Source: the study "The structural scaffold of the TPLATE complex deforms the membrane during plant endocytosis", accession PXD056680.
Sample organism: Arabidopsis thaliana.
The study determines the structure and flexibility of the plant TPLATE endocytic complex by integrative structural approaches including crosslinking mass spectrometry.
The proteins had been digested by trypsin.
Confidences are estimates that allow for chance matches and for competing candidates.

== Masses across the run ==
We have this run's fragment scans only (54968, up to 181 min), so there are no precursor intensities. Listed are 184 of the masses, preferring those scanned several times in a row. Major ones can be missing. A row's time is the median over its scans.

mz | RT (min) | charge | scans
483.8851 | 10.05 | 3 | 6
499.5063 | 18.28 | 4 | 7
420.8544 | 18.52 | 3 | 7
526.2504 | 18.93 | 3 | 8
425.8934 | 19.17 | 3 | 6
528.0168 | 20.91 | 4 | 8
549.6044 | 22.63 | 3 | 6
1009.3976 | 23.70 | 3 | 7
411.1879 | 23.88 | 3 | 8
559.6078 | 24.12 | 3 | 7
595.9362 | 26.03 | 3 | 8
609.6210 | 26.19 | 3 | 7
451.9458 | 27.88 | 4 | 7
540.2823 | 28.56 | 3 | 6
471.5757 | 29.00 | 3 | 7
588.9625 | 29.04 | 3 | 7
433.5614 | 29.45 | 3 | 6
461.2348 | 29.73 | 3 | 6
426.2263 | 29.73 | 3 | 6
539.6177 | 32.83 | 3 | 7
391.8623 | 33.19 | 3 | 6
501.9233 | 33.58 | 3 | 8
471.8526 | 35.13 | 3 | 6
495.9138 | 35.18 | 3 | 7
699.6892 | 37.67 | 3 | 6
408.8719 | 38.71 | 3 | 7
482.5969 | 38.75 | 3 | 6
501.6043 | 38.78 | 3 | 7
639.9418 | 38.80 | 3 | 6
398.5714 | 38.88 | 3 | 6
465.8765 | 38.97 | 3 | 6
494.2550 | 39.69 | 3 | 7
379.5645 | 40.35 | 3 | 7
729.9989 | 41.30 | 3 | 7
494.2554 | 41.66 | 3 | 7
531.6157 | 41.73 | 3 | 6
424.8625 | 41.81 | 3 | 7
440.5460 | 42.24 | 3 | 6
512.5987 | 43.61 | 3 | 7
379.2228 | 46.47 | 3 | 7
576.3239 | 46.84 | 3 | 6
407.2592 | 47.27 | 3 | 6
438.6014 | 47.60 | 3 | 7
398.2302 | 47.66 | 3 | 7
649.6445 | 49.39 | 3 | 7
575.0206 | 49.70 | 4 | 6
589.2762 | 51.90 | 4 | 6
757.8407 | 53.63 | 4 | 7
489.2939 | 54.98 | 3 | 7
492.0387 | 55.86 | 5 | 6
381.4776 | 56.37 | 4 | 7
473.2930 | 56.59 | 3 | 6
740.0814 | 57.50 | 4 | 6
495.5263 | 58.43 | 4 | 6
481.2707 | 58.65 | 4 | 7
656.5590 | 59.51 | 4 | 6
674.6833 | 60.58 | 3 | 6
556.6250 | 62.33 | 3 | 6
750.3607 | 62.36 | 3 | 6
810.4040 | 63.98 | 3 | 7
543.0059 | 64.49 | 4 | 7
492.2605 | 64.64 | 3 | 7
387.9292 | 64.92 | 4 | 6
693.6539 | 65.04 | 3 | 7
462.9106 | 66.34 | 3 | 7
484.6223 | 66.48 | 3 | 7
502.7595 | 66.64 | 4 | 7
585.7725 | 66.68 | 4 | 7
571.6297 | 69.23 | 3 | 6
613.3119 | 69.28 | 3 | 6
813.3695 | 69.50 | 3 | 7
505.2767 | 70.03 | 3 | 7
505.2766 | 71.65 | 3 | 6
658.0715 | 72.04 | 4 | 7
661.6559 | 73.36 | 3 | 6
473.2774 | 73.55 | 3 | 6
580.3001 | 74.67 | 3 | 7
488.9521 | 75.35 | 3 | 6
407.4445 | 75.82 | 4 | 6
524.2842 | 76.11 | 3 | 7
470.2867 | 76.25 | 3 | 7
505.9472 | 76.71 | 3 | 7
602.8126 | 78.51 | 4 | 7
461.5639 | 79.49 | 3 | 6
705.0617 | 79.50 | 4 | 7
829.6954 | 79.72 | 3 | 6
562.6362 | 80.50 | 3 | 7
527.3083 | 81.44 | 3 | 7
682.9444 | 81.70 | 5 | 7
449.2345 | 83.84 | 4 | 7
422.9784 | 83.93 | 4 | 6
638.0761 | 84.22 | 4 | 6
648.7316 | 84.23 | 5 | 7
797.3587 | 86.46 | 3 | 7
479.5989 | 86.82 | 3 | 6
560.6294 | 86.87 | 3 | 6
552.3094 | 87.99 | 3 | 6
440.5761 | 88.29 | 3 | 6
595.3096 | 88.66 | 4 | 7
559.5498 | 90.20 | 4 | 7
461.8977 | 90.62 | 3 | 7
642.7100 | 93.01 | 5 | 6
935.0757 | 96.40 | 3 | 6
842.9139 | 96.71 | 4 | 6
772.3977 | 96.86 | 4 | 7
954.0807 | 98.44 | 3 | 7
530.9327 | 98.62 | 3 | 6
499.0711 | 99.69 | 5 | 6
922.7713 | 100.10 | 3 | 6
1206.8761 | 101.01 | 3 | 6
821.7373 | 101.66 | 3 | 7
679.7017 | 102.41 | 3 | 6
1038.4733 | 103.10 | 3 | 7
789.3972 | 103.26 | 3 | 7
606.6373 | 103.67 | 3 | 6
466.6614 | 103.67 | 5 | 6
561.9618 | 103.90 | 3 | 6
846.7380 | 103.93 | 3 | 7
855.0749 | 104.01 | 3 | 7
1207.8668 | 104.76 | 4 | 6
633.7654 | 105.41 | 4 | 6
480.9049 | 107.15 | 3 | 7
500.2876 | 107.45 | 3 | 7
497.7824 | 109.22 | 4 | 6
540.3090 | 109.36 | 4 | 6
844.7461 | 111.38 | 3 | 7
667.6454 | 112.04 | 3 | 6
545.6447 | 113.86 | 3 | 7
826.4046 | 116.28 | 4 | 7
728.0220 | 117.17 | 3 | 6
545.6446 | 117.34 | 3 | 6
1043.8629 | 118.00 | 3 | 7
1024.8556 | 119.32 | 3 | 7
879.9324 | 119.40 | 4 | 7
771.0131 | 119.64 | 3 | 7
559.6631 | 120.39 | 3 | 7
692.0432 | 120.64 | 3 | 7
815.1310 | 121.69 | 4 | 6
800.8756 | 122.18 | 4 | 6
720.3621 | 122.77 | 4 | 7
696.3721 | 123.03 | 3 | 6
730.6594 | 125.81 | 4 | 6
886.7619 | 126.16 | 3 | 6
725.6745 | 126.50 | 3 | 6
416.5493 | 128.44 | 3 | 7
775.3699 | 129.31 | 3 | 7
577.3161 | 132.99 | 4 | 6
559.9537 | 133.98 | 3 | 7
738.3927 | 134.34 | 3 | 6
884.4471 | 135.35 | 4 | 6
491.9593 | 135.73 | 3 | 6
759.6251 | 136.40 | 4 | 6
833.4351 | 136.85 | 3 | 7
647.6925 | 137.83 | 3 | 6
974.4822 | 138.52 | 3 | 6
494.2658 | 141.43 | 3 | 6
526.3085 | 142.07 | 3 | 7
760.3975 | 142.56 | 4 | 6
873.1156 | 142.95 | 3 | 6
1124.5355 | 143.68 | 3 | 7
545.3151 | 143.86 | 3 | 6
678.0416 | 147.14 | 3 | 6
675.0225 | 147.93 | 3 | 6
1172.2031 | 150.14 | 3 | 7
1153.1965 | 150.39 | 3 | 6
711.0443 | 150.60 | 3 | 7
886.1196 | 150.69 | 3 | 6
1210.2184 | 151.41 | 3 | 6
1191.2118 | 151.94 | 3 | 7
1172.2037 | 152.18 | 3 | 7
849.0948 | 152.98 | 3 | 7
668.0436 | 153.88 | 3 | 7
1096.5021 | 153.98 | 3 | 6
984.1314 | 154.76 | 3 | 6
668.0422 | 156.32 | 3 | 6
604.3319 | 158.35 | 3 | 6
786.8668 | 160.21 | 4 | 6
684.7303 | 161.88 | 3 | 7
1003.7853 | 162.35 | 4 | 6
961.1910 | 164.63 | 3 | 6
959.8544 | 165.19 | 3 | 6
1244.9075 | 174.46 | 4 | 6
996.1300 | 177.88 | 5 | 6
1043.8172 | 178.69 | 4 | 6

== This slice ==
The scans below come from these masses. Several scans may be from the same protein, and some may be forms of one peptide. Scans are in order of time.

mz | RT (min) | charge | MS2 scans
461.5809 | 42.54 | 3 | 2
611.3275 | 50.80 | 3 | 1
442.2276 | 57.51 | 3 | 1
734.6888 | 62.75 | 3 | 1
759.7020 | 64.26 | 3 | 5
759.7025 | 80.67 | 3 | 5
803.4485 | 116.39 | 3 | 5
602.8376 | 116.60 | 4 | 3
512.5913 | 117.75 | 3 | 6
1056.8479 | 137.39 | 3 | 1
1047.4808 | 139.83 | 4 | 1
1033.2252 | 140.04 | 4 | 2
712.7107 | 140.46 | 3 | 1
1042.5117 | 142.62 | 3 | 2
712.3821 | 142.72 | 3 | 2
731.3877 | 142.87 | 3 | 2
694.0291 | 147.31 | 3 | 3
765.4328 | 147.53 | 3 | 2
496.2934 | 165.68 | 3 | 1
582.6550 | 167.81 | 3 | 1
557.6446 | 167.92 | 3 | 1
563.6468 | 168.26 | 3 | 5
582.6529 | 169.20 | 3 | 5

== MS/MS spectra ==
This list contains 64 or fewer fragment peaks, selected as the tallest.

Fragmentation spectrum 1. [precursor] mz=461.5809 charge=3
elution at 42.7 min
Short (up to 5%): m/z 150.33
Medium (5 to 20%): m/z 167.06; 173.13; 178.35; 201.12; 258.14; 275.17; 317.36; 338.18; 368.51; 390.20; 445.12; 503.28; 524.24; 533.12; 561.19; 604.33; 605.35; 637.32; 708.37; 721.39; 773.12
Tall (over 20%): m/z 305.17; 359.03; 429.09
Best candidate: SIHE[+57.0215]LAATLDQK
P(correct): 0.45
Other possibilities: SIH[+57.0215]ELAATLDQK, 0.25
The doubt is over which residue is modified.
Protein: SH3 domain-containing protein (AXX17_At2g06100, A0A178VS05), if the peptide is right
Explained peaks for the leading candidate:
- a2, 173.13
- b2, 201.12
- y2-NH3, 258.14
- y2, 275.17
- b3, 338.18
- y3, 390.20
- y4, 503.28
- b4, 524.24
- y5, 604.33

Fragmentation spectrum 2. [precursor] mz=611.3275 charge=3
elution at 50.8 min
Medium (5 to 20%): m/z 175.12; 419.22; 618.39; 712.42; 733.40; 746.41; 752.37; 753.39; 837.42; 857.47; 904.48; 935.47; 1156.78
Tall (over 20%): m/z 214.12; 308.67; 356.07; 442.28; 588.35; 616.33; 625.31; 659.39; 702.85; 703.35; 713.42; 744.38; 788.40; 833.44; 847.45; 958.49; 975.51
Best candidate: [+43.0058]-RATLMQIQNDTISVAK
P(correct): 0.25
Protein: SH3 domain-containing protein (AXX17_At2g06100, A0A178VS05), if the peptide is right
Explained peaks:
- b5++, 308.67
- b5, 616.33
- y6, 618.39
- y7, 733.40
- b6, 744.38
- y8, 847.45
- b7, 857.47
- y9-NH3, 958.49
- y9, 975.51

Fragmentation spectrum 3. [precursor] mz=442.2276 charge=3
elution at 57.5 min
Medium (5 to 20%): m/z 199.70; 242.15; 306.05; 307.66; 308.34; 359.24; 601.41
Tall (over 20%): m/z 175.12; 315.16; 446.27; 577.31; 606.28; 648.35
Best candidate: SNLQYAAMSALR
P(correct): 0.99
Protein: SH3 domain-containing protein (AXX17_At2g06100, A0A178VS05)
Explained peaks:
- y1, 175.12
- int. LQ, 242.15
- b3, 315.16
- y3, 359.24
- y4, 446.27
- y5, 577.31
- b5, 606.28
- y6, 648.35

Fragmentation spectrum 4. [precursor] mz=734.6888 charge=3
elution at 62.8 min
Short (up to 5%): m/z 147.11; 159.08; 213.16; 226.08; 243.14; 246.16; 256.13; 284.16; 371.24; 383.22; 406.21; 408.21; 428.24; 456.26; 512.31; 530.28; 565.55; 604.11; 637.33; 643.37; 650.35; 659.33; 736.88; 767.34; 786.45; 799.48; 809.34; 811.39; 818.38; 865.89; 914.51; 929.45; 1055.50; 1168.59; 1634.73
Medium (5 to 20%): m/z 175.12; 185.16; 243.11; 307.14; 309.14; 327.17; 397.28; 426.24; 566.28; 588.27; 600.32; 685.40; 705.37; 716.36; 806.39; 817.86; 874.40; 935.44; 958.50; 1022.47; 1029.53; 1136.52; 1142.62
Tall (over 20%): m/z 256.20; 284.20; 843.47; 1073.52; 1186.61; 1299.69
Best candidate: IVNQLTNE[-18.0106]ATNSEFEFHAR
P(correct): 0.20
Other possibilities: IVNQLTNEAT[-18.0106]NSEFEFHAR, 0.15
The doubt is over which residue is modified.
Protein: SH3 domain-containing protein (AXX17_At2g06100, A0A178VS05), if the peptide is right
Explained peaks for the leading candidate:
- y1, 175.12
- a2, 185.16
- b2, 213.16
- y2, 246.16
- y3, 383.22
- y4, 530.28
- y5, 659.33
- y13++, 767.34
- y6, 806.39
- y14-NH3++, 809.34
- y14++, 817.86
- y15-NH3++, 865.89
- y15++, 874.40
- y7, 935.44
- y8, 1022.47
- y9, 1136.52
- y14, 1634.73

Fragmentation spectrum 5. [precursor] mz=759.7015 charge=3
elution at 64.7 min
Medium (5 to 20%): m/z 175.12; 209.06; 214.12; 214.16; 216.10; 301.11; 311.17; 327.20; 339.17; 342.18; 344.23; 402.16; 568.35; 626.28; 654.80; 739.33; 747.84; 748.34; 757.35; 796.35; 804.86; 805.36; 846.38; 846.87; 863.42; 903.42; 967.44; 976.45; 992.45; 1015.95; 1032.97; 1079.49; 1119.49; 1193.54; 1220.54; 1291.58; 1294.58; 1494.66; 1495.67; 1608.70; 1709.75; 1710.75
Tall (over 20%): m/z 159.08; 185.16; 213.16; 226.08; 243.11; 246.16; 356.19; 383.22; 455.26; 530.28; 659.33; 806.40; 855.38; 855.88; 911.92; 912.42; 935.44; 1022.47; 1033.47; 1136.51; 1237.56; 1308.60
Best candidate: IVNQLTNE[+57.0215]ATNSEFEFHAR
P(correct): 0.90
Protein: SH3 domain-containing protein (AXX17_At2g06100, A0A178VS05)
Explained peaks:
- y1, 175.12
- a2, 185.16
- b2, 213.16
- int. VN, 214.12
- int. TN, 216.10
- int. NQ, 243.11
- y2, 246.16
- int. NE[+57.0215], 301.11
- b3, 327.20
- int. VNQ, 342.18
- int. NQL, 356.19
- y3, 383.22
- int. TNE[+57.0215], 402.16
- b4, 455.26
- y4, 530.28
- b5, 568.35
- y11++, 654.80
- y5, 659.33
- y12++, 747.84
- y12++ M+1, 748.34
- y13-NH3++, 796.35
- y13++, 804.86
- y13++ M+1, 805.36
- y6, 806.40
- y14-H2O++, 846.38
- y14-NH3++, 846.87
- y14++, 855.38
- y14++ M+1, 855.88
- y15-NH3++, 903.42
- y15++, 911.92
- y15++ M+1, 912.42
- y7, 935.44
- y16-NH3++, 967.44
- y8, 1022.47
- y17++, 1032.97
- y17++ M+1, 1033.47
- y9-NH3, 1119.49
- y9, 1136.51
- y10-NH3, 1220.54
- y10, 1237.56
- y11-NH3, 1291.58
- y11, 1308.60
- y12, 1494.66
- y12 M+1, 1495.67
- y13, 1608.70
- y14, 1709.75
- y14 M+1, 1710.75

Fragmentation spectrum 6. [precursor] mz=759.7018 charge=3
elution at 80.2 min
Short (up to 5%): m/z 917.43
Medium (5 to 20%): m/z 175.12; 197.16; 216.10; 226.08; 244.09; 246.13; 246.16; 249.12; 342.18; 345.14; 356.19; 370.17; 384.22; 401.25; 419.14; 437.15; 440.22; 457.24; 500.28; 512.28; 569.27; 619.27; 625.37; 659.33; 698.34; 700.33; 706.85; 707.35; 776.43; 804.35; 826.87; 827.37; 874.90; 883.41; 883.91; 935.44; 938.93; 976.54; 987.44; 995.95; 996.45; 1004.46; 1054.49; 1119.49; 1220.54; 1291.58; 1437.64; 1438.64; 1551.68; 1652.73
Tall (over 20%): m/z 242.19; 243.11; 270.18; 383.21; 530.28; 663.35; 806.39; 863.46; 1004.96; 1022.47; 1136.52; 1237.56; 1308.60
The same precursor as scan 5, but 16 min later. A modification may sit on another residue here, which would move the fragments between the two sites. Recurring here: that scan's y3, y4, y5, y6, y7, y8, y10 and y11.
Best candidate: [+57.0215]-IVNQLTNEATNSEFEFHAR
P(correct): 0.70
Protein: SH3 domain-containing protein (AXX17_At2g06100, A0A178VS05), if the peptide is right
Explained peaks:
- y1, 175.12
- int. TN, 216.10
- int. NE-H2O, 226.08
- a2, 242.19
- int. NQ, 243.11
- int. NE, 244.09
- y2, 246.16
- b2, 270.18
- int. VNQ, 342.18
- int. TNE, 345.14
- int. NQL, 356.19
- y3, 383.21
- b3, 384.22
- int. NQLT, 457.24
- b4, 512.28
- y4, 530.28
- b5, 625.37
- y5, 659.33
- y6, 806.39
- y14++, 826.87
- y14++ M+1, 827.37
- y15-NH3++, 874.90
- y15++, 883.41
- y15++ M+1, 883.91
- y7-H2O, 917.43
- y7, 935.44
- y16-NH3++, 938.93
- y17-NH3++, 995.95
- y17-NH3++ M+1, 996.45
- y17++, 1004.46
- y17++ M+1, 1004.96
- y8, 1022.47
- y9-NH3, 1119.49
- y10-NH3, 1220.54
- y10, 1237.56
- y11-NH3, 1291.58
- y11, 1308.60
- y12, 1437.64
- y12 M+1, 1438.64
- y13, 1551.68
- y14, 1652.73

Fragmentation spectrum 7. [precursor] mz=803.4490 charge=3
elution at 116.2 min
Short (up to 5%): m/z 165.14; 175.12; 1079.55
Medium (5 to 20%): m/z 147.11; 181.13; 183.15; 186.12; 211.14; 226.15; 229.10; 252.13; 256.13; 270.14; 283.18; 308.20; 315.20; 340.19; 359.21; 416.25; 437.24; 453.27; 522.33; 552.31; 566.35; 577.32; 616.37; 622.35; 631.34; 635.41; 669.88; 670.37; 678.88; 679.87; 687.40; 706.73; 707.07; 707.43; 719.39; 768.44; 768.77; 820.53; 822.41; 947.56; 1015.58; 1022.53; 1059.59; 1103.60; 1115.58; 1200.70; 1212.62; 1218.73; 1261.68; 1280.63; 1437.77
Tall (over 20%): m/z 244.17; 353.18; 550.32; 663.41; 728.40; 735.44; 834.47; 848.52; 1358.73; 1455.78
Best candidate: K[+114.0317]PPIEILPPGMSSIFASITAPK
P(correct): 0.90
Protein: Transducin/WD40 repeat-like superfamily protein (TWD40-2, F4KIH8)
Explained peaks:
- y1, 147.11
- y2-H2O, 226.15
- y2, 244.17
- int. PPG, 252.13
- int. TAP, 270.14
- int. PPI, 308.20
- y3, 315.20
- b2, 340.19
- y4, 416.25
- b3, 437.24
- b7++, 453.27
- a4, 522.33
- b4, 550.32
- y11-H2O++, 552.31
- int. PIEIL, 566.35
- y6, 616.37
- int. PPIEIL, 663.41
- y7-NH3, 670.37
- y7, 687.40
- y8, 834.47
- y9, 947.56
- y11-H2O, 1103.60

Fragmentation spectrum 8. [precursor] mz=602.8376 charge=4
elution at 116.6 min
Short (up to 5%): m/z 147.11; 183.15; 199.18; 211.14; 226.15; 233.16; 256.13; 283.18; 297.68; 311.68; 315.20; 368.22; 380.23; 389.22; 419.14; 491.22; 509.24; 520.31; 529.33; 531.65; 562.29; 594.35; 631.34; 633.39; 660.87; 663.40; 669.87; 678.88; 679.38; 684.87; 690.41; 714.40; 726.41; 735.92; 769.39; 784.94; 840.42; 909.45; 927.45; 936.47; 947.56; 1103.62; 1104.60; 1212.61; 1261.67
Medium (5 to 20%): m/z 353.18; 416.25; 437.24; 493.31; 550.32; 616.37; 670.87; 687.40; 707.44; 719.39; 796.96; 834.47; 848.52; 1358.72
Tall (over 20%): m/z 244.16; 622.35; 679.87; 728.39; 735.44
Same neutral mass as scan 7, at another charge and at about the same time. Shared peaks include that scan's y1, y2, y3, y4, y6, y7, y8 and y9.
Best candidate: K[+114.0317]PPIEILPPGMSSIFASITAPK
P(correct): 0.90
Protein: Transducin/WD40 repeat-like superfamily protein (TWD40-2, F4KIH8)
Explained peaks:
- y1, 147.11
- y2-H2O, 226.15
- y2, 244.16
- y3, 315.20
- y4, 416.25
- b3, 437.24
- y5, 529.33
- b4, 550.32
- y6, 616.37
- int. PPIEIL, 663.40
- y7, 687.40
- y8, 834.47
- y9, 947.56

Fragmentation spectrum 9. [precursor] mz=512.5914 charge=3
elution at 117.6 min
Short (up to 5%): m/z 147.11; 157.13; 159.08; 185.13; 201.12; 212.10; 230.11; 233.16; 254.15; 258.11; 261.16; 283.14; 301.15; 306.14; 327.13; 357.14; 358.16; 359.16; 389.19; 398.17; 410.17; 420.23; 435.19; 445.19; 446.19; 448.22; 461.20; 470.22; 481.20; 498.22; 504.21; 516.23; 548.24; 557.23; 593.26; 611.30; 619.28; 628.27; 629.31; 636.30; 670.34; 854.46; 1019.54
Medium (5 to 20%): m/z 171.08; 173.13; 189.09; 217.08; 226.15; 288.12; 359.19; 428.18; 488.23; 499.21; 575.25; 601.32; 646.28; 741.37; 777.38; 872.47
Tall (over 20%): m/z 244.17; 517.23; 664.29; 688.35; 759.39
Best candidate: TDAASAFLASLEDPK
P(correct): 0.99
Protein: Transducin/WD40 repeat-like superfamily protein (TWD40-2, F4KIH8)
Explained peaks:
- y1, 147.11
- int. LA-CO, 157.13
- int. AS, 159.08
- int. SL-CO, 173.13
- int. LA, 185.13
- a2, 189.09
- int. SL, 201.12
- int. AAS-H2O, 212.10
- b2, 217.08
- y2-H2O, 226.15
- int. AAS, 230.11
- int. FL-CO, 233.16
- y2, 244.17
- int. DAA, 258.11
- int. FL, 261.16
- b3, 288.12
- int. SAF, 306.14
- int. LED, 358.16
- b4, 359.16
- y3, 359.19
- b5-H2O, 428.18
- int. SLED, 445.19
- b5, 446.19
- y4-H2O, 470.22
- y4, 488.23
- b6-H2O, 499.21
- b6, 517.23
- y5, 601.32
- a7, 636.30
- b7-H2O, 646.28
- b7, 664.29
- y6-H2O, 670.34
- y6, 688.35
- y7-H2O, 741.37
- y7, 759.39
- b8, 777.38
- y8-H2O, 854.46
- y8, 872.47
- y9, 1019.54

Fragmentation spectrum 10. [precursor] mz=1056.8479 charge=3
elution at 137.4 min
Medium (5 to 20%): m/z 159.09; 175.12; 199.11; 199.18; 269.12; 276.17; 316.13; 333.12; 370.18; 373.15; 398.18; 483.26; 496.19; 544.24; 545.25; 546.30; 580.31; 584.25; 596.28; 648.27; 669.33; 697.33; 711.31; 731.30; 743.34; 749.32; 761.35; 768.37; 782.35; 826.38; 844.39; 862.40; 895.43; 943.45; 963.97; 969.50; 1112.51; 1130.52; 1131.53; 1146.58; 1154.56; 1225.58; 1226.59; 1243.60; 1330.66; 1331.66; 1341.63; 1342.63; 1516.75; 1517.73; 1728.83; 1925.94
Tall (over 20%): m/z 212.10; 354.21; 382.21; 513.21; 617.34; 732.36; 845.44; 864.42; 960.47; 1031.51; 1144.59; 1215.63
Best candidate: [+43.0058]-ILSDTGMTPGGGIPTPNWDALADIDAGGGVTR
P(correct): 0.45
Protein: SH3 domain-containing protein (AXX17_At2g06100, A0A178VS05), if the peptide is right
Explained peaks:
- imm. W, 159.09
- y1, 175.12
- int. TP, 199.11
- int. PN, 212.10
- int. PGGG, 269.12
- y2, 276.17
- int. WDA, 373.15
- int. PGGGI, 382.21
- int. PNW, 398.18
- int. PNWD, 513.21
- y6, 546.30
- int. PNWDA, 584.25
- int. PTPNW, 596.28
- y7, 617.34
- int. PNWDAL, 697.33
- int. PTPNWD, 711.31
- y8, 732.36
- b7-H2O, 743.34
- b7, 761.35
- b8-H2O, 844.39
- y9, 845.44
- b8, 862.40
- y17++, 864.42
- y10-NH3, 943.45
- y10, 960.47
- y11, 1031.51
- b12-H2O, 1112.51
- b12, 1130.52
- y12, 1144.59
- y13, 1215.63
- b13-H2O, 1225.58
- b13, 1243.60
- y14, 1330.66
- y14 M+1, 1331.66
- y15, 1516.75
- y19, 1925.94

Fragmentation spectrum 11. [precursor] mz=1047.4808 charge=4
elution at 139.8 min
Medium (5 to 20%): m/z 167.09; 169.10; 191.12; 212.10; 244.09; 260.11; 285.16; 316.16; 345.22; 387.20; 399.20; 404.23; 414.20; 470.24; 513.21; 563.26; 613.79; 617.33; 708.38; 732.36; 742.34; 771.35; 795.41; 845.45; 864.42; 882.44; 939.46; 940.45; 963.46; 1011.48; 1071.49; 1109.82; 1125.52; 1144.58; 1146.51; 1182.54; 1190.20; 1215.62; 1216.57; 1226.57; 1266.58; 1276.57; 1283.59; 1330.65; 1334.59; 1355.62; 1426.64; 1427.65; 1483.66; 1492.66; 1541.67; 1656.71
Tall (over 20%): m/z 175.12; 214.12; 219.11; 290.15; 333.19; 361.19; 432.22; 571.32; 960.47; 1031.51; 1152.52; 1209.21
Best candidate: AAAFAMGLQDIDESVH[+57.0215]VNAFSDALDDAETNESSHPEGIR
P(correct): 0.35
Protein: SH3 domain-containing protein (AXX17_At2g06100, A0A178VS05), if the peptide is right
Explained peaks:
- y1, 175.12
- int. AF-CO, 191.12
- b3, 214.12
- int. AF, 219.11
- int. QD, 244.09
- int. AMG, 260.11
- int. VNA, 285.16
- int. AAF, 290.15
- a4, 333.19
- y3, 345.22
- b4, 361.19
- a5, 404.23
- int. GLQD, 414.20
- b5, 432.22
- b6, 563.26
- y5, 571.32
- y11++, 613.79
- y6, 708.38
- y14++, 771.35
- y7, 795.41
- y8-H2O, 864.42
- y8, 882.44
- y9, 1011.48
- y10, 1125.52
- y11, 1226.57
- y24++, 1334.59
- y12, 1355.62
- y13, 1426.64
- y26++, 1427.65
- y27-NH3++, 1483.66
- y14, 1541.67
- y15, 1656.71

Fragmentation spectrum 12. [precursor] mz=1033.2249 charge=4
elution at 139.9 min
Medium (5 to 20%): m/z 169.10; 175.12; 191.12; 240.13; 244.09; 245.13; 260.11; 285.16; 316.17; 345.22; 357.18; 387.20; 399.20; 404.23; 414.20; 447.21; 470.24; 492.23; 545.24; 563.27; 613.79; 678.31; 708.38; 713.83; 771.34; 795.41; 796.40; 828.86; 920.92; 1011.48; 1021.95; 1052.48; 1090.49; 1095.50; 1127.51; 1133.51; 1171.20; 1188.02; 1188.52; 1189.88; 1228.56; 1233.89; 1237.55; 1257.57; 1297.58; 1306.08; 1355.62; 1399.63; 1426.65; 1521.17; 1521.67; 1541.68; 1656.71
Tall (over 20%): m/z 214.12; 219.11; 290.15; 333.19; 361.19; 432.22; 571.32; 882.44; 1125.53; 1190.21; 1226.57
Best candidate: AAAFAMGLQDIDESVHVNAFSDALDDAETNESSHPEGIR
P(correct): 0.99
Protein: SH3 domain-containing protein (AXX17_At2g06100, A0A178VS05)
Explained peaks:
- y1, 175.12
- int. AF-CO, 191.12
- b3, 214.12
- int. AF, 219.11
- int. QD, 244.09
- int. AMG, 260.11
- int. VNA, 285.16
- int. AAF, 290.15
- a4, 333.19
- y3, 345.22
- int. LQD, 357.18
- b4, 361.19
- a5, 404.23
- int. GLQD, 414.20
- b5, 432.22
- b6, 563.27
- y5, 571.32
- y11++, 613.79
- y12++, 678.31
- y6, 708.38
- y13++, 713.83
- y14++, 771.34
- y7, 795.41
- y15++, 828.86
- y8, 882.44
- y17++, 920.92
- y9, 1011.48
- y19++, 1021.95
- y30+++, 1090.49
- y10, 1125.53
- y22++, 1188.02
- y22++ M+1, 1188.52
- y33+++, 1189.88
- y33+++ M+1, 1190.21
- y11, 1226.57
- y23++, 1237.55
- y24-NH3++, 1297.58
- y24++, 1306.08
- y12, 1355.62
- y13, 1426.65
- y28++, 1521.17
- y28++ M+1, 1521.67
- y14, 1541.68
- y15, 1656.71

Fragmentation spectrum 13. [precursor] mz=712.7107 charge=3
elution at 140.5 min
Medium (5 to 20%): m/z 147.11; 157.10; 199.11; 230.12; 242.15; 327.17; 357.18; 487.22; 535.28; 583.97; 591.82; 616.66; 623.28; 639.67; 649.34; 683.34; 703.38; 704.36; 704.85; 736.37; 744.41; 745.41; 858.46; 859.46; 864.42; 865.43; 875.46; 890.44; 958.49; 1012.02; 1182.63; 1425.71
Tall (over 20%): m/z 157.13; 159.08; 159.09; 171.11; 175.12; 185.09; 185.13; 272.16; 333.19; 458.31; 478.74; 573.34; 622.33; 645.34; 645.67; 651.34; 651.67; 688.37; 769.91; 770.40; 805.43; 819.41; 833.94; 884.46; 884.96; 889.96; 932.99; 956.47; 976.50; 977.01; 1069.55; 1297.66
Best candidate: LASPTGALQDILHMN[+0.9840]DVLAR
P(correct): 0.99
Protein: SH3 domain-containing protein (AXX17_At2g06100, A0A178VS05)
Explained peaks:
- int. SP-CO, 157.10
- a2, 157.13
- int. AS, 159.08
- int. PT-CO, 171.11
- y1, 175.12
- int. SP, 185.09
- b2, 185.13
- int. PT, 199.11
- int. TGA, 230.12
- int. LQ, 242.15
- b3, 272.16
- int. PTGA, 327.17
- int. LQD, 357.18
- y4, 458.31
- y8++, 478.74
- y9++, 535.28
- y5, 573.34
- y10++, 591.82
- y17+++, 622.33
- y11++, 649.34
- y18+++, 651.34
- y18+++ M+1, 651.67
- y6, 688.37
- y12-H2O++, 704.36
- y12-NH3++, 704.85
- y13++, 769.91
- y13++ M+1, 770.40
- y14++, 805.43
- y7, 819.41
- y15++, 833.94
- y16-H2O++, 875.46
- y16++, 884.46
- y16++ M+1, 884.96
- y17++, 932.99
- y8, 956.47
- y18++, 976.50
- y18++ M+1, 977.01
- y19++, 1012.02
- y9, 1069.55
- y10, 1182.63
- y11, 1297.66

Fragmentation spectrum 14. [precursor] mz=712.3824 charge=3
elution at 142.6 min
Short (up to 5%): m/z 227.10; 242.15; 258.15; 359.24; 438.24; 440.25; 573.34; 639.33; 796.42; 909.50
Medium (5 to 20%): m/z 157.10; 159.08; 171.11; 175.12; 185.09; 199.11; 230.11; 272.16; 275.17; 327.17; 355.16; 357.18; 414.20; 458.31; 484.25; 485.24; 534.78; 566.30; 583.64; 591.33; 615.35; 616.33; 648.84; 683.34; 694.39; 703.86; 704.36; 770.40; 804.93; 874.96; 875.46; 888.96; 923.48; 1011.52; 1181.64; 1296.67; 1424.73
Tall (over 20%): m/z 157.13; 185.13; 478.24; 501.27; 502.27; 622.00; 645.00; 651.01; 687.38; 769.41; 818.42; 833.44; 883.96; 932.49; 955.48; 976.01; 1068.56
Compared with scan 13, this peptide measures about 0.98 Da lighter. Recurring here: that scan's b2, b3, y1, y4 and y5. Moved by the same mass, divided by the ion's charge: that scan's y6 to 687.38, y7 to 818.42, y8 to 955.48, y8++ to 478.24, y9 to 1068.56.
Best candidate: LASPTGALQDILHMNDVLAR
P(correct): 0.99
Protein: SH3 domain-containing protein (AXX17_At2g06100, A0A178VS05)
Explained peaks:
- int. SP-CO, 157.10
- a2, 157.13
- int. AS, 159.08
- int. PT-CO, 171.11
- y1, 175.12
- int. SP, 185.09
- b2, 185.13
- int. PT, 199.11
- int. TGA, 230.11
- int. LQ, 242.15
- b3, 272.16
- int. PTGA, 327.17
- int. LQD, 357.18
- y3, 359.24
- int. PTGAL, 440.25
- y4, 458.31
- y8++, 478.24
- y9++, 534.78
- y5, 573.34
- y10++, 591.33
- y17+++, 622.00
- y11++, 648.84
- y18+++, 651.01
- y6, 687.38
- y12-NH3++, 704.36
- y13++, 769.41
- y14-NH3++, 796.42
- y14++, 804.93
- y7, 818.42
- y15++, 833.44
- y16-H2O++, 874.96
- y16-NH3++, 875.46
- y16++, 883.96
- b17++, 888.96
- y17-H2O++, 923.48
- y17++, 932.49
- y8, 955.48
- y18++, 976.01
- y19++, 1011.52
- y9, 1068.56
- y10, 1181.64
- y11, 1296.67
- y12, 1424.73

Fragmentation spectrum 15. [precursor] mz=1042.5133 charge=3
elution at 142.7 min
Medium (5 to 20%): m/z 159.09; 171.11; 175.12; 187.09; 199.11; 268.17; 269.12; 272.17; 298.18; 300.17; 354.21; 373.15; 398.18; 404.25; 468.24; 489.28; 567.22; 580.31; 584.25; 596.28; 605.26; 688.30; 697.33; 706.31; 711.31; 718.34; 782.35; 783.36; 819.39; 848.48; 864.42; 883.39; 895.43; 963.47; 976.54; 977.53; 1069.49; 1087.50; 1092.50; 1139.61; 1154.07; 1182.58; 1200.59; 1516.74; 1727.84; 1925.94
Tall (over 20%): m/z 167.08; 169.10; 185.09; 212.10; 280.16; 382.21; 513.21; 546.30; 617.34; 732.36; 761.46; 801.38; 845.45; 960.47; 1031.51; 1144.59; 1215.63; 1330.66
Best candidate: ILSDTGMTPGGGIPTPNWDALADIDAGGGVTR
P(correct): 0.99
Protein: SH3 domain-containing protein (AXX17_At2g06100, A0A178VS05)
Explained peaks:
- imm. W, 159.09
- int. GI, 171.11
- y1, 175.12
- int. TP, 199.11
- int. PN, 212.10
- int. GIP, 268.17
- int. PGGG, 269.12
- y7-H2O++, 300.17
- int. WDA, 373.15
- int. PGGGI, 382.21
- int. PNW, 398.18
- y5, 489.28
- int. PNWD, 513.21
- y6, 546.30
- int. PNWDA, 584.25
- int. PTPNW, 596.28
- y7, 617.34
- int. PNWDAL, 697.33
- int. PTPNWD, 711.31
- b7, 718.34
- y8, 732.36
- b8-H2O, 801.38
- b8, 819.39
- y9, 845.45
- y17++, 864.42
- y10, 960.47
- y19++, 963.47
- y11, 1031.51
- b12-H2O, 1069.49
- b12, 1087.50
- y12, 1144.59
- y24++, 1154.07
- b13-H2O, 1182.58
- b13, 1200.59
- y13, 1215.63
- y14, 1330.66
- y15, 1516.74
- y17, 1727.84
- y19, 1925.94

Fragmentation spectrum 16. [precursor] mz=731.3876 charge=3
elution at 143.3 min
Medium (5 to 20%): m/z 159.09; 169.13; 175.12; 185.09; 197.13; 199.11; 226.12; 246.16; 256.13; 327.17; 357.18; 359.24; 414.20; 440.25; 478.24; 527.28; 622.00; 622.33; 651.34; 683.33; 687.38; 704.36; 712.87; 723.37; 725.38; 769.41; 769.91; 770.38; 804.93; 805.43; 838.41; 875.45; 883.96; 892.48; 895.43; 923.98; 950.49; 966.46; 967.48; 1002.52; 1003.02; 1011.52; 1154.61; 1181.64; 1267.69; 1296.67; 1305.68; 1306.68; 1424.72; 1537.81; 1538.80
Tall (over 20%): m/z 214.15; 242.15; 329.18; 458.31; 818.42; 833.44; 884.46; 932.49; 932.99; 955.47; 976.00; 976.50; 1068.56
Against scan 14, the neutral mass is about 57.02 Da heavier. Shared peaks include scan 14's y12, y13++, y14++, y15++, y16++, y17++, y17+++ and y18++. Shifted by that mass: that scan's b2 to 242.15, b3 to 329.18.
Best candidate: [+57.0215]-LASPTGALQDILHMNDVLAR
P(correct): 0.65
Protein: SH3 domain-containing protein (AXX17_At2g06100, A0A178VS05), if the peptide is right
Explained peaks:
- y1, 175.12
- int. SP, 185.09
- int. PT, 199.11
- a2, 214.15
- b2, 242.15
- y2, 246.16
- int. ASP, 256.13
- int. PTGA, 327.17
- b3, 329.18
- int. LQD, 357.18
- y3, 359.24
- int. PTGAL, 440.25
- y4, 458.31
- y8++, 478.24
- b5, 527.28
- y17+++, 622.00
- y17+++ M+1, 622.33
- y6, 687.38
- y12-NH3++, 704.36
- y12++, 712.87
- precursor-H2O+++, 725.38
- y13++, 769.41
- y13++ M+1, 769.91
- y14++, 804.93
- y14++ M+1, 805.43
- y7, 818.42
- y15++, 833.44
- y16-NH3++, 875.45
- y16++, 883.96
- y16++ M+1, 884.46
- y17-NH3++, 923.98
- y17++, 932.49
- y17++ M+1, 932.99
- y8, 955.47
- y18++, 976.00
- y18++ M+1, 976.50
- y19-H2O++, 1002.52
- y19-NH3++, 1003.02
- y9, 1068.56
- y10, 1181.64
- y11, 1296.67
- y12, 1424.72
- y13, 1537.81
- y13 M+1, 1538.80

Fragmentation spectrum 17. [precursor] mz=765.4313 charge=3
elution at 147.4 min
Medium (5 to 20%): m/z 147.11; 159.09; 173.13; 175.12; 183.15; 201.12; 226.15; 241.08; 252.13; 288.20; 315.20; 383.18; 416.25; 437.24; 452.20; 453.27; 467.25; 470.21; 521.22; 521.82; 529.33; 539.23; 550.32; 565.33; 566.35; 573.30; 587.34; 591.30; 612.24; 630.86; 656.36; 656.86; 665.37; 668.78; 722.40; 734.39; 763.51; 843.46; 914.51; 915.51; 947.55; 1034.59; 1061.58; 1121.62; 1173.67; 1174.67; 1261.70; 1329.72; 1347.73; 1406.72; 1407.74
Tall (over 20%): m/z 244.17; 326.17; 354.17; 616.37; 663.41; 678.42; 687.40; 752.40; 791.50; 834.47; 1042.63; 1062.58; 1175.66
Compared with scan 8, this peptide measures about 114.05 Da lighter. Shared peaks include that scan's y2, y3, y4, y5, y6, y7, y8 and y9.
Best candidate: KPPIEILPPGMSSIFASITAPK
P(correct): 0.99
Protein: Transducin/WD40 repeat-like superfamily protein (TWD40-2, F4KIH8)
Explained peaks:
- y1, 147.11
- int. SI-CO, 173.13
- int. SI, 201.12
- b2, 226.15
- y2, 244.17
- int. PPG, 252.13
- y3, 315.20
- int. PPGM, 383.18
- y4, 416.25
- int. PPIE, 437.24
- int. PIEI, 453.27
- int. PPGMS, 470.21
- b10++, 521.82
- y5, 529.33
- int. PPIEI, 550.32
- b5, 565.33
- b11++, 587.34
- y6, 616.37
- b12++, 630.86
- int. PPIEIL, 663.41
- b13-H2O++, 665.37
- b6, 678.42
- y7, 687.40
- b14-NH3++, 722.40
- y15++, 752.40
- a7, 763.51
- b7, 791.50
- y8, 834.47
- y9, 947.55
- y10, 1034.59
- b10, 1042.63
- y11, 1121.62
- b11, 1173.67
- b13-H2O, 1329.72
- b13, 1347.73
- y14, 1406.72

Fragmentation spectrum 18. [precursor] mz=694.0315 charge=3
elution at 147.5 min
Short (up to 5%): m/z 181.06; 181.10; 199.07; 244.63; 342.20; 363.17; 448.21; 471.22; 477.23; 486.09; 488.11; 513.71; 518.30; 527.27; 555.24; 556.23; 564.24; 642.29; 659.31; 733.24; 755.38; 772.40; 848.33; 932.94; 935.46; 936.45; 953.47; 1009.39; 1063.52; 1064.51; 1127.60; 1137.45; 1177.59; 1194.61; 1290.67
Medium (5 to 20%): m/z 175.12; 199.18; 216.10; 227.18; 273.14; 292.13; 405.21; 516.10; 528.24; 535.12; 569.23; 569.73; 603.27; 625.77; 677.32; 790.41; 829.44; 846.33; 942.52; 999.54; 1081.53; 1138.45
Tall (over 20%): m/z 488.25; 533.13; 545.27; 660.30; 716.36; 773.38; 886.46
Best candidate: SQFNSILYQLLLDPSE[+57.0215]R
P(correct): 0.70
Protein: SH3 domain-containing protein (AXX17_At2g06100, A0A178VS05), if the peptide is right
Explained peaks:
- y1, 175.12
- y2++, 181.10
- b2-NH3, 199.07
- int. IL-CO, 199.18
- b2, 216.10
- int. IL, 227.18
- y4++, 273.14
- int. YQ, 292.13
- int. LLD, 342.20
- b3, 363.17
- int. LYQ, 405.21
- y3, 448.21
- int. ILYQ, 518.30
- y4-NH3, 528.24
- y4, 545.27
- b5, 564.24
- b6-H2O, 659.31
- y5, 660.30
- b6, 677.32
- b7-H2O, 772.40
- y6, 773.38
- b7, 790.41
- y7, 886.46
- b8-H2O, 935.46
- b8-NH3, 936.45
- b8, 953.47
- y8, 999.54
- b9-H2O, 1063.52
- b9-NH3, 1064.51
- b9, 1081.53
- y9, 1127.60
- b10-NH3, 1177.59
- b10, 1194.61
- y10, 1290.67

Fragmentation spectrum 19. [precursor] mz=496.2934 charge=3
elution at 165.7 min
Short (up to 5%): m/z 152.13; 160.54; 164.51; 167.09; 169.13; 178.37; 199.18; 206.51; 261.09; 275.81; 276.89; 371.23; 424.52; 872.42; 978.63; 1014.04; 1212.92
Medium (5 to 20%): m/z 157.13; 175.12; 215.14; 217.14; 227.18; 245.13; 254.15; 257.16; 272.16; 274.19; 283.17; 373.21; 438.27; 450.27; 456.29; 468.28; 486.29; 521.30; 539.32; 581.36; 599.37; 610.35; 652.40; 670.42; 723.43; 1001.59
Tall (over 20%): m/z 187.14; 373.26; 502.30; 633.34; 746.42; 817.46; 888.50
Best candidate: TIASLLAALMEVVR
P(correct): 0.99
Protein: SH3 domain-containing protein (AXX17_At2g06100, A0A178VS05)
Explained peaks:
- y1, 175.12
- a2, 187.14
- int. LL-CO, 199.18
- b2, 215.14
- int. LM-CO, 217.14
- int. LL, 227.18
- int. LM, 245.13
- int. IAS-H2O, 254.15
- y2-NH3, 257.16
- int. ME, 261.09
- int. IAS, 272.16
- y2, 274.19
- b4, 373.21
- y3, 373.26
- b5-H2O, 468.28
- b5, 486.29
- y4, 502.30
- b6-H2O, 581.36
- b6, 599.37
- y5, 633.34
- b7-H2O, 652.40
- b7, 670.42
- b8-H2O, 723.43
- y6, 746.42
- y7, 817.46
- y8, 888.50
- y9, 1001.59

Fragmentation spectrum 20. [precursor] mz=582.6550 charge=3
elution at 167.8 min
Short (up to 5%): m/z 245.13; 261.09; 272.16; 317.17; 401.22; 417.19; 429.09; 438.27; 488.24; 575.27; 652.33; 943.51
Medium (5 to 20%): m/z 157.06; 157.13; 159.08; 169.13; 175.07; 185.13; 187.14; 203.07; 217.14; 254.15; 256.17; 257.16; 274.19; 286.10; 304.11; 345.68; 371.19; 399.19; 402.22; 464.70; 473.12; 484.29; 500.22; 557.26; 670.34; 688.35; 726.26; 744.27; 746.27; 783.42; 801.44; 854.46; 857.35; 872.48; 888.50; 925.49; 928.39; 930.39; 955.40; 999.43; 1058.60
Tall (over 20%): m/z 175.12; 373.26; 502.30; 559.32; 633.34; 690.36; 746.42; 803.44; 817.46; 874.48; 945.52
Relative to scan 19, the neutral mass is about 259.08 Da heavier. The peaks in common include scan 19's y1, y2, y3 and y4.
Best candidate: SDTIASLLAALM[+57.0215]EVVR
P(correct): 0.60
Other possibilities: SDTIASLLAALME[+57.0215]VVR, 0.10
The doubt is over which residue is modified.
Protein: SH3 domain-containing protein (AXX17_At2g06100, A0A178VS05), if the peptide is right
Explained peaks for the leading candidate:
- int. IA-CO, 157.13
- int. AS, 159.08
- a2, 175.07
- y1, 175.12
- int. IA, 185.13
- b2, 203.07
- int. IAS-H2O, 254.15
- int. LAA, 256.17
- y2-NH3, 257.16
- int. IAS, 272.16
- y2, 274.19
- b3-H2O, 286.10
- b3, 304.11
- y5++, 345.68
- y3, 373.26
- b4-H2O, 399.19
- y6++, 402.22
- b4, 417.19
- y4-H2O, 484.29
- b5, 488.24
- y4, 502.30
- b6-H2O, 557.26
- b6, 575.27
- b7-H2O, 670.34
- b7, 688.35
- y5, 690.36
- b8-H2O, 783.42
- b8, 801.44
- y6, 803.44
- b9-H2O, 854.46
- b9, 872.48
- y7, 874.48
- b10-H2O, 925.49
- b10, 943.51
- y8, 945.52
- y9, 1058.60

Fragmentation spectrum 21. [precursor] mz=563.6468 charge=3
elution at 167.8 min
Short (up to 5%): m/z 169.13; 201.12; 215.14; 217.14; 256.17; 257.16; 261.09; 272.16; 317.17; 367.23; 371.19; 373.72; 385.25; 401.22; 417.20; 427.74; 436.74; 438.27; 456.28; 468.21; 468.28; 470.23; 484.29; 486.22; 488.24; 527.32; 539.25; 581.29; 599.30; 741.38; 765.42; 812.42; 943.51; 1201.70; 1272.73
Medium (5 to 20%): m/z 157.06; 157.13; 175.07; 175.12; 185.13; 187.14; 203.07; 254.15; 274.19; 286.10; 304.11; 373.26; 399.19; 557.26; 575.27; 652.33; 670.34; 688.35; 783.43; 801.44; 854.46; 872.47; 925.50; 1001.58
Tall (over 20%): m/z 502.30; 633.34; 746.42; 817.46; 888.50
Relative to scan 19, the neutral mass is about 202.06 Da heavier. The peaks in common include that scan's y2, y3, y4, y5, y6, y7, y8 and y9. Shifted by that mass: scan 19's b2 to 417.20 (b4 here), b4 to 575.27 (b6 here), b5 to 688.35 (b7 here), b6 to 801.44 (b8 here), b7 to 872.47 (b9 here).
Best candidate: SDTIASLLAALMEVVR
P(correct): 0.99
Protein: SH3 domain-containing protein (AXX17_At2g06100, A0A178VS05)
Explained peaks:
- int. IA-CO, 157.13
- a2, 175.07
- y1, 175.12
- int. IA, 185.13
- int. TI-CO, 187.14
- int. SL, 201.12
- b2, 203.07
- int. TI, 215.14
- int. IAS-H2O, 254.15
- int. LAA, 256.17
- y2-NH3, 257.16
- int. ME, 261.09
- int. IAS, 272.16
- y2, 274.19
- b3-H2O, 286.10
- b3, 304.11
- y5++, 317.17
- y3, 373.26
- y6++, 373.72
- int. IASL, 385.25
- b4-H2O, 399.19
- b4, 417.20
- b5-H2O, 470.23
- y4-H2O, 484.29
- b5, 488.24
- y4, 502.30
- b6-H2O, 557.26
- b6, 575.27
- y5, 633.34
- b7-H2O, 670.34
- b7, 688.35
- y6, 746.42
- b8-H2O, 783.43
- b8, 801.44
- y7, 817.46
- b9-H2O, 854.46
- b9, 872.47
- y8, 888.50
- b10-H2O, 925.50
- b10, 943.51
- y9, 1001.58
- y11, 1201.70
- y12, 1272.73

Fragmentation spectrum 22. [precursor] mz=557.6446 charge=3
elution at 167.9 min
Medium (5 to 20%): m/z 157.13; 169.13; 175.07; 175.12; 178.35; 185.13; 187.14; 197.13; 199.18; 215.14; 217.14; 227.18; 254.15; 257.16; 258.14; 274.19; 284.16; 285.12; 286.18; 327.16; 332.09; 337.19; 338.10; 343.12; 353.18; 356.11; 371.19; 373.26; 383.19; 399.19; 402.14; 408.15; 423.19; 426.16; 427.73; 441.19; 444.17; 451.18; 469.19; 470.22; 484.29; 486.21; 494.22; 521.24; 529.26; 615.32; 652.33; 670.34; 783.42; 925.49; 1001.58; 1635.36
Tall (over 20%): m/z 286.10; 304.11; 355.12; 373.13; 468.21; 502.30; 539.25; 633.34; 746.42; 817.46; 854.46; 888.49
Compared with scan 21, the neutral mass is about 18.01 Da lighter. Shared peaks include scan 21's y2, y3, y4, y5, y6, y7, y8 and y9. Shifted by that mass: scan 21's b7 to 670.34, b8 to 783.42, b9 to 854.46, b10 to 925.49.
Best candidate: SDTIAS[-18.0106]LLAALMEVVR
P(correct): 0.75
Other possibilities: SD[-18.0106]TIASLLAALMEVVR, 0.05
The doubt is over which residue is modified.
Protein: SH3 domain-containing protein (AXX17_At2g06100, A0A178VS05), if the peptide is right
Explained peaks for the leading candidate:
- int. IA-CO, 157.13
- a2, 175.07
- y1, 175.12
- int. IA, 185.13
- int. TI-CO, 187.14
- int. TI-H2O, 197.13
- int. LL-CO, 199.18
- int. TI, 215.14
- int. LL, 227.18
- int. IAS[-18.0106], 254.15
- y2-NH3, 257.16
- y2, 274.19
- b3-H2O, 286.10
- int. TIA, 286.18
- b3, 304.11
- y3, 373.26
- b4-H2O, 399.19
- b5-H2O, 470.22
- y4-H2O, 484.29
- y4, 502.30
- b6-H2O, 539.25
- y5-H2O, 615.32
- y5, 633.34
- b7-H2O, 652.33
- b7, 670.34
- y6, 746.42
- b8, 783.42
- y7, 817.46
- b9, 854.46
- y8, 888.49
- b10, 925.49
- y9, 1001.58

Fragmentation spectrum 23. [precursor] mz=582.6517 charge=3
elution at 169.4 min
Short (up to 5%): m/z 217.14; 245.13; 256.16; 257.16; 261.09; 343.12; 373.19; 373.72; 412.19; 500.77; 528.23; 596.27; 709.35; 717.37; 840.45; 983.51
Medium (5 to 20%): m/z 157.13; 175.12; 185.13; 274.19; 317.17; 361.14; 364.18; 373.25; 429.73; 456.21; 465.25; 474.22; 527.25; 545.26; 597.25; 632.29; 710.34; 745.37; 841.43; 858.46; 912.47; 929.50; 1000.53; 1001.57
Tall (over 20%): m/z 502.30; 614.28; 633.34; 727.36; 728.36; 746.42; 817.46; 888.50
Best candidate: SD[+57.0215]TIASLLAALMEVVR
P(correct): 0.40
Other possibilities: [+57.0215]-SDTIASLLAALMEVVR, 0.15
The doubt is over which residue is modified.
Protein: SH3 domain-containing protein (AXX17_At2g06100, A0A178VS05), if the peptide is right
Explained peaks for the leading candidate:
- int. IA-CO, 157.13
- y1, 175.12
- int. IA, 185.13
- int. LM-CO, 217.14
- int. LM, 245.13
- int. LAA, 256.16
- y2-NH3, 257.16
- int. ME, 261.09
- y2, 274.19
- y5++, 317.17
- b3-H2O, 343.12
- b3, 361.14
- y3, 373.25
- y6++, 373.72
- b4-H2O, 456.21
- b4, 474.22
- y4, 502.30
- b5-H2O, 527.25
- b5, 545.26
- b6-H2O, 614.28
- b6, 632.29
- y5, 633.34
- a7, 717.37
- b7-H2O, 727.36
- b7, 745.37
- y6, 746.42
- y7, 817.46
- b8-H2O, 840.45
- b8, 858.46
- y8, 888.50
- b9, 929.50
- b10, 1000.53
- y9, 1001.57

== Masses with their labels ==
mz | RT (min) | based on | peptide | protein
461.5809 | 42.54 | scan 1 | SIHE[+57.0215]LAATLDQK (only a guess) | SH3 domain-containing protein (A0A178VS05), if the peptide is right
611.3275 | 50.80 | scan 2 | [+43.0058]-RATLMQIQNDTISVAK (only a guess) | SH3 domain-containing protein (A0A178VS05), if the peptide is right
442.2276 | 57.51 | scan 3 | SNLQYAAMSALR | SH3 domain-containing protein (A0A178VS05)
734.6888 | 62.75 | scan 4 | IVNQLTNE[-18.0106]ATNSEFEFHAR (only a guess) | SH3 domain-containing protein (A0A178VS05), if the peptide is right
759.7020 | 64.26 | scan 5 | IVNQLTNE[+57.0215]ATNSEFEFHAR | SH3 domain-containing protein (A0A178VS05)
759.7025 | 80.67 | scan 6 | [+57.0215]-IVNQLTNEATNSEFEFHAR (uncertain) | SH3 domain-containing protein (A0A178VS05), if the peptide is right
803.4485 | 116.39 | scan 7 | K[+114.0317]PPIEILPPGMSSIFASITAPK | TWD40-2
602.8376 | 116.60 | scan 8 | K[+114.0317]PPIEILPPGMSSIFASITAPK | TWD40-2
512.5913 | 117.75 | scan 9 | TDAASAFLASLEDPK | TWD40-2
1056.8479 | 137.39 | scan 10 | [+43.0058]-ILSDTGMTPGGGIPTPNWDALADIDAGGGVTR (only a guess) | SH3 domain-containing protein (A0A178VS05), if the peptide is right
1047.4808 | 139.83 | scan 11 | AAAFAMGLQDIDESVH[+57.0215]VNAFSDALDDAETNESSHPEGIR (only a guess) | SH3 domain-containing protein (A0A178VS05), if the peptide is right
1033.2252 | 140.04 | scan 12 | AAAFAMGLQDIDESVHVNAFSDALDDAETNESSHPEGIR | SH3 domain-containing protein (A0A178VS05)
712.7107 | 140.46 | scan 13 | LASPTGALQDILHMN[+0.9840]DVLAR | SH3 domain-containing protein (A0A178VS05)
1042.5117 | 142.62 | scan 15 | ILSDTGMTPGGGIPTPNWDALADIDAGGGVTR | SH3 domain-containing protein (A0A178VS05)
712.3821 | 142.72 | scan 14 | LASPTGALQDILHMNDVLAR | SH3 domain-containing protein (A0A178VS05)
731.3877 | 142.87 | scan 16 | [+57.0215]-LASPTGALQDILHMNDVLAR (uncertain) | SH3 domain-containing protein (A0A178VS05), if the peptide is right
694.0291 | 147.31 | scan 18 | SQFNSILYQLLLDPSE[+57.0215]R (uncertain) | SH3 domain-containing protein (A0A178VS05), if the peptide is right
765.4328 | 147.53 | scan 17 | KPPIEILPPGMSSIFASITAPK | TWD40-2
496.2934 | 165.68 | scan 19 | TIASLLAALMEVVR | SH3 domain-containing protein (A0A178VS05)
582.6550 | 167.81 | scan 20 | SDTIASLLAALM[+57.0215]EVVR (uncertain) | SH3 domain-containing protein (A0A178VS05), if the peptide is right
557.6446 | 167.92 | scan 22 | SDTIAS[-18.0106]LLAALMEVVR (uncertain) | SH3 domain-containing protein (A0A178VS05), if the peptide is right
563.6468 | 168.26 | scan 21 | SDTIASLLAALMEVVR | SH3 domain-containing protein (A0A178VS05)
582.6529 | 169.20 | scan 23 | SD[+57.0215]TIASLLAALMEVVR (only a guess) | SH3 domain-containing protein (A0A178VS05), if the peptide is right

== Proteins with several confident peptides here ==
- Scans 3, 5, 12, 13, 14, 15, 19 and 21: 7 peptides of SH3 domain-containing protein (AXX17_At2g06100, A0A178VS05). These scans cover residues 171-202, 209-227, 285-296, 348-367, 499-537 and 549-564 of its 1196 residues. Scans 1, 2, 4, 6, 10, 11, 16, 18, 20, 22 and 23 may belong here too.
- Scans 7, 8, 9 and 17: 2 peptides of Transducin/WD40 repeat-like superfamily protein (TWD40-2, F4KIH8). These scans cover residues 1146-1160 and 1170-1191 of its 1377 residues.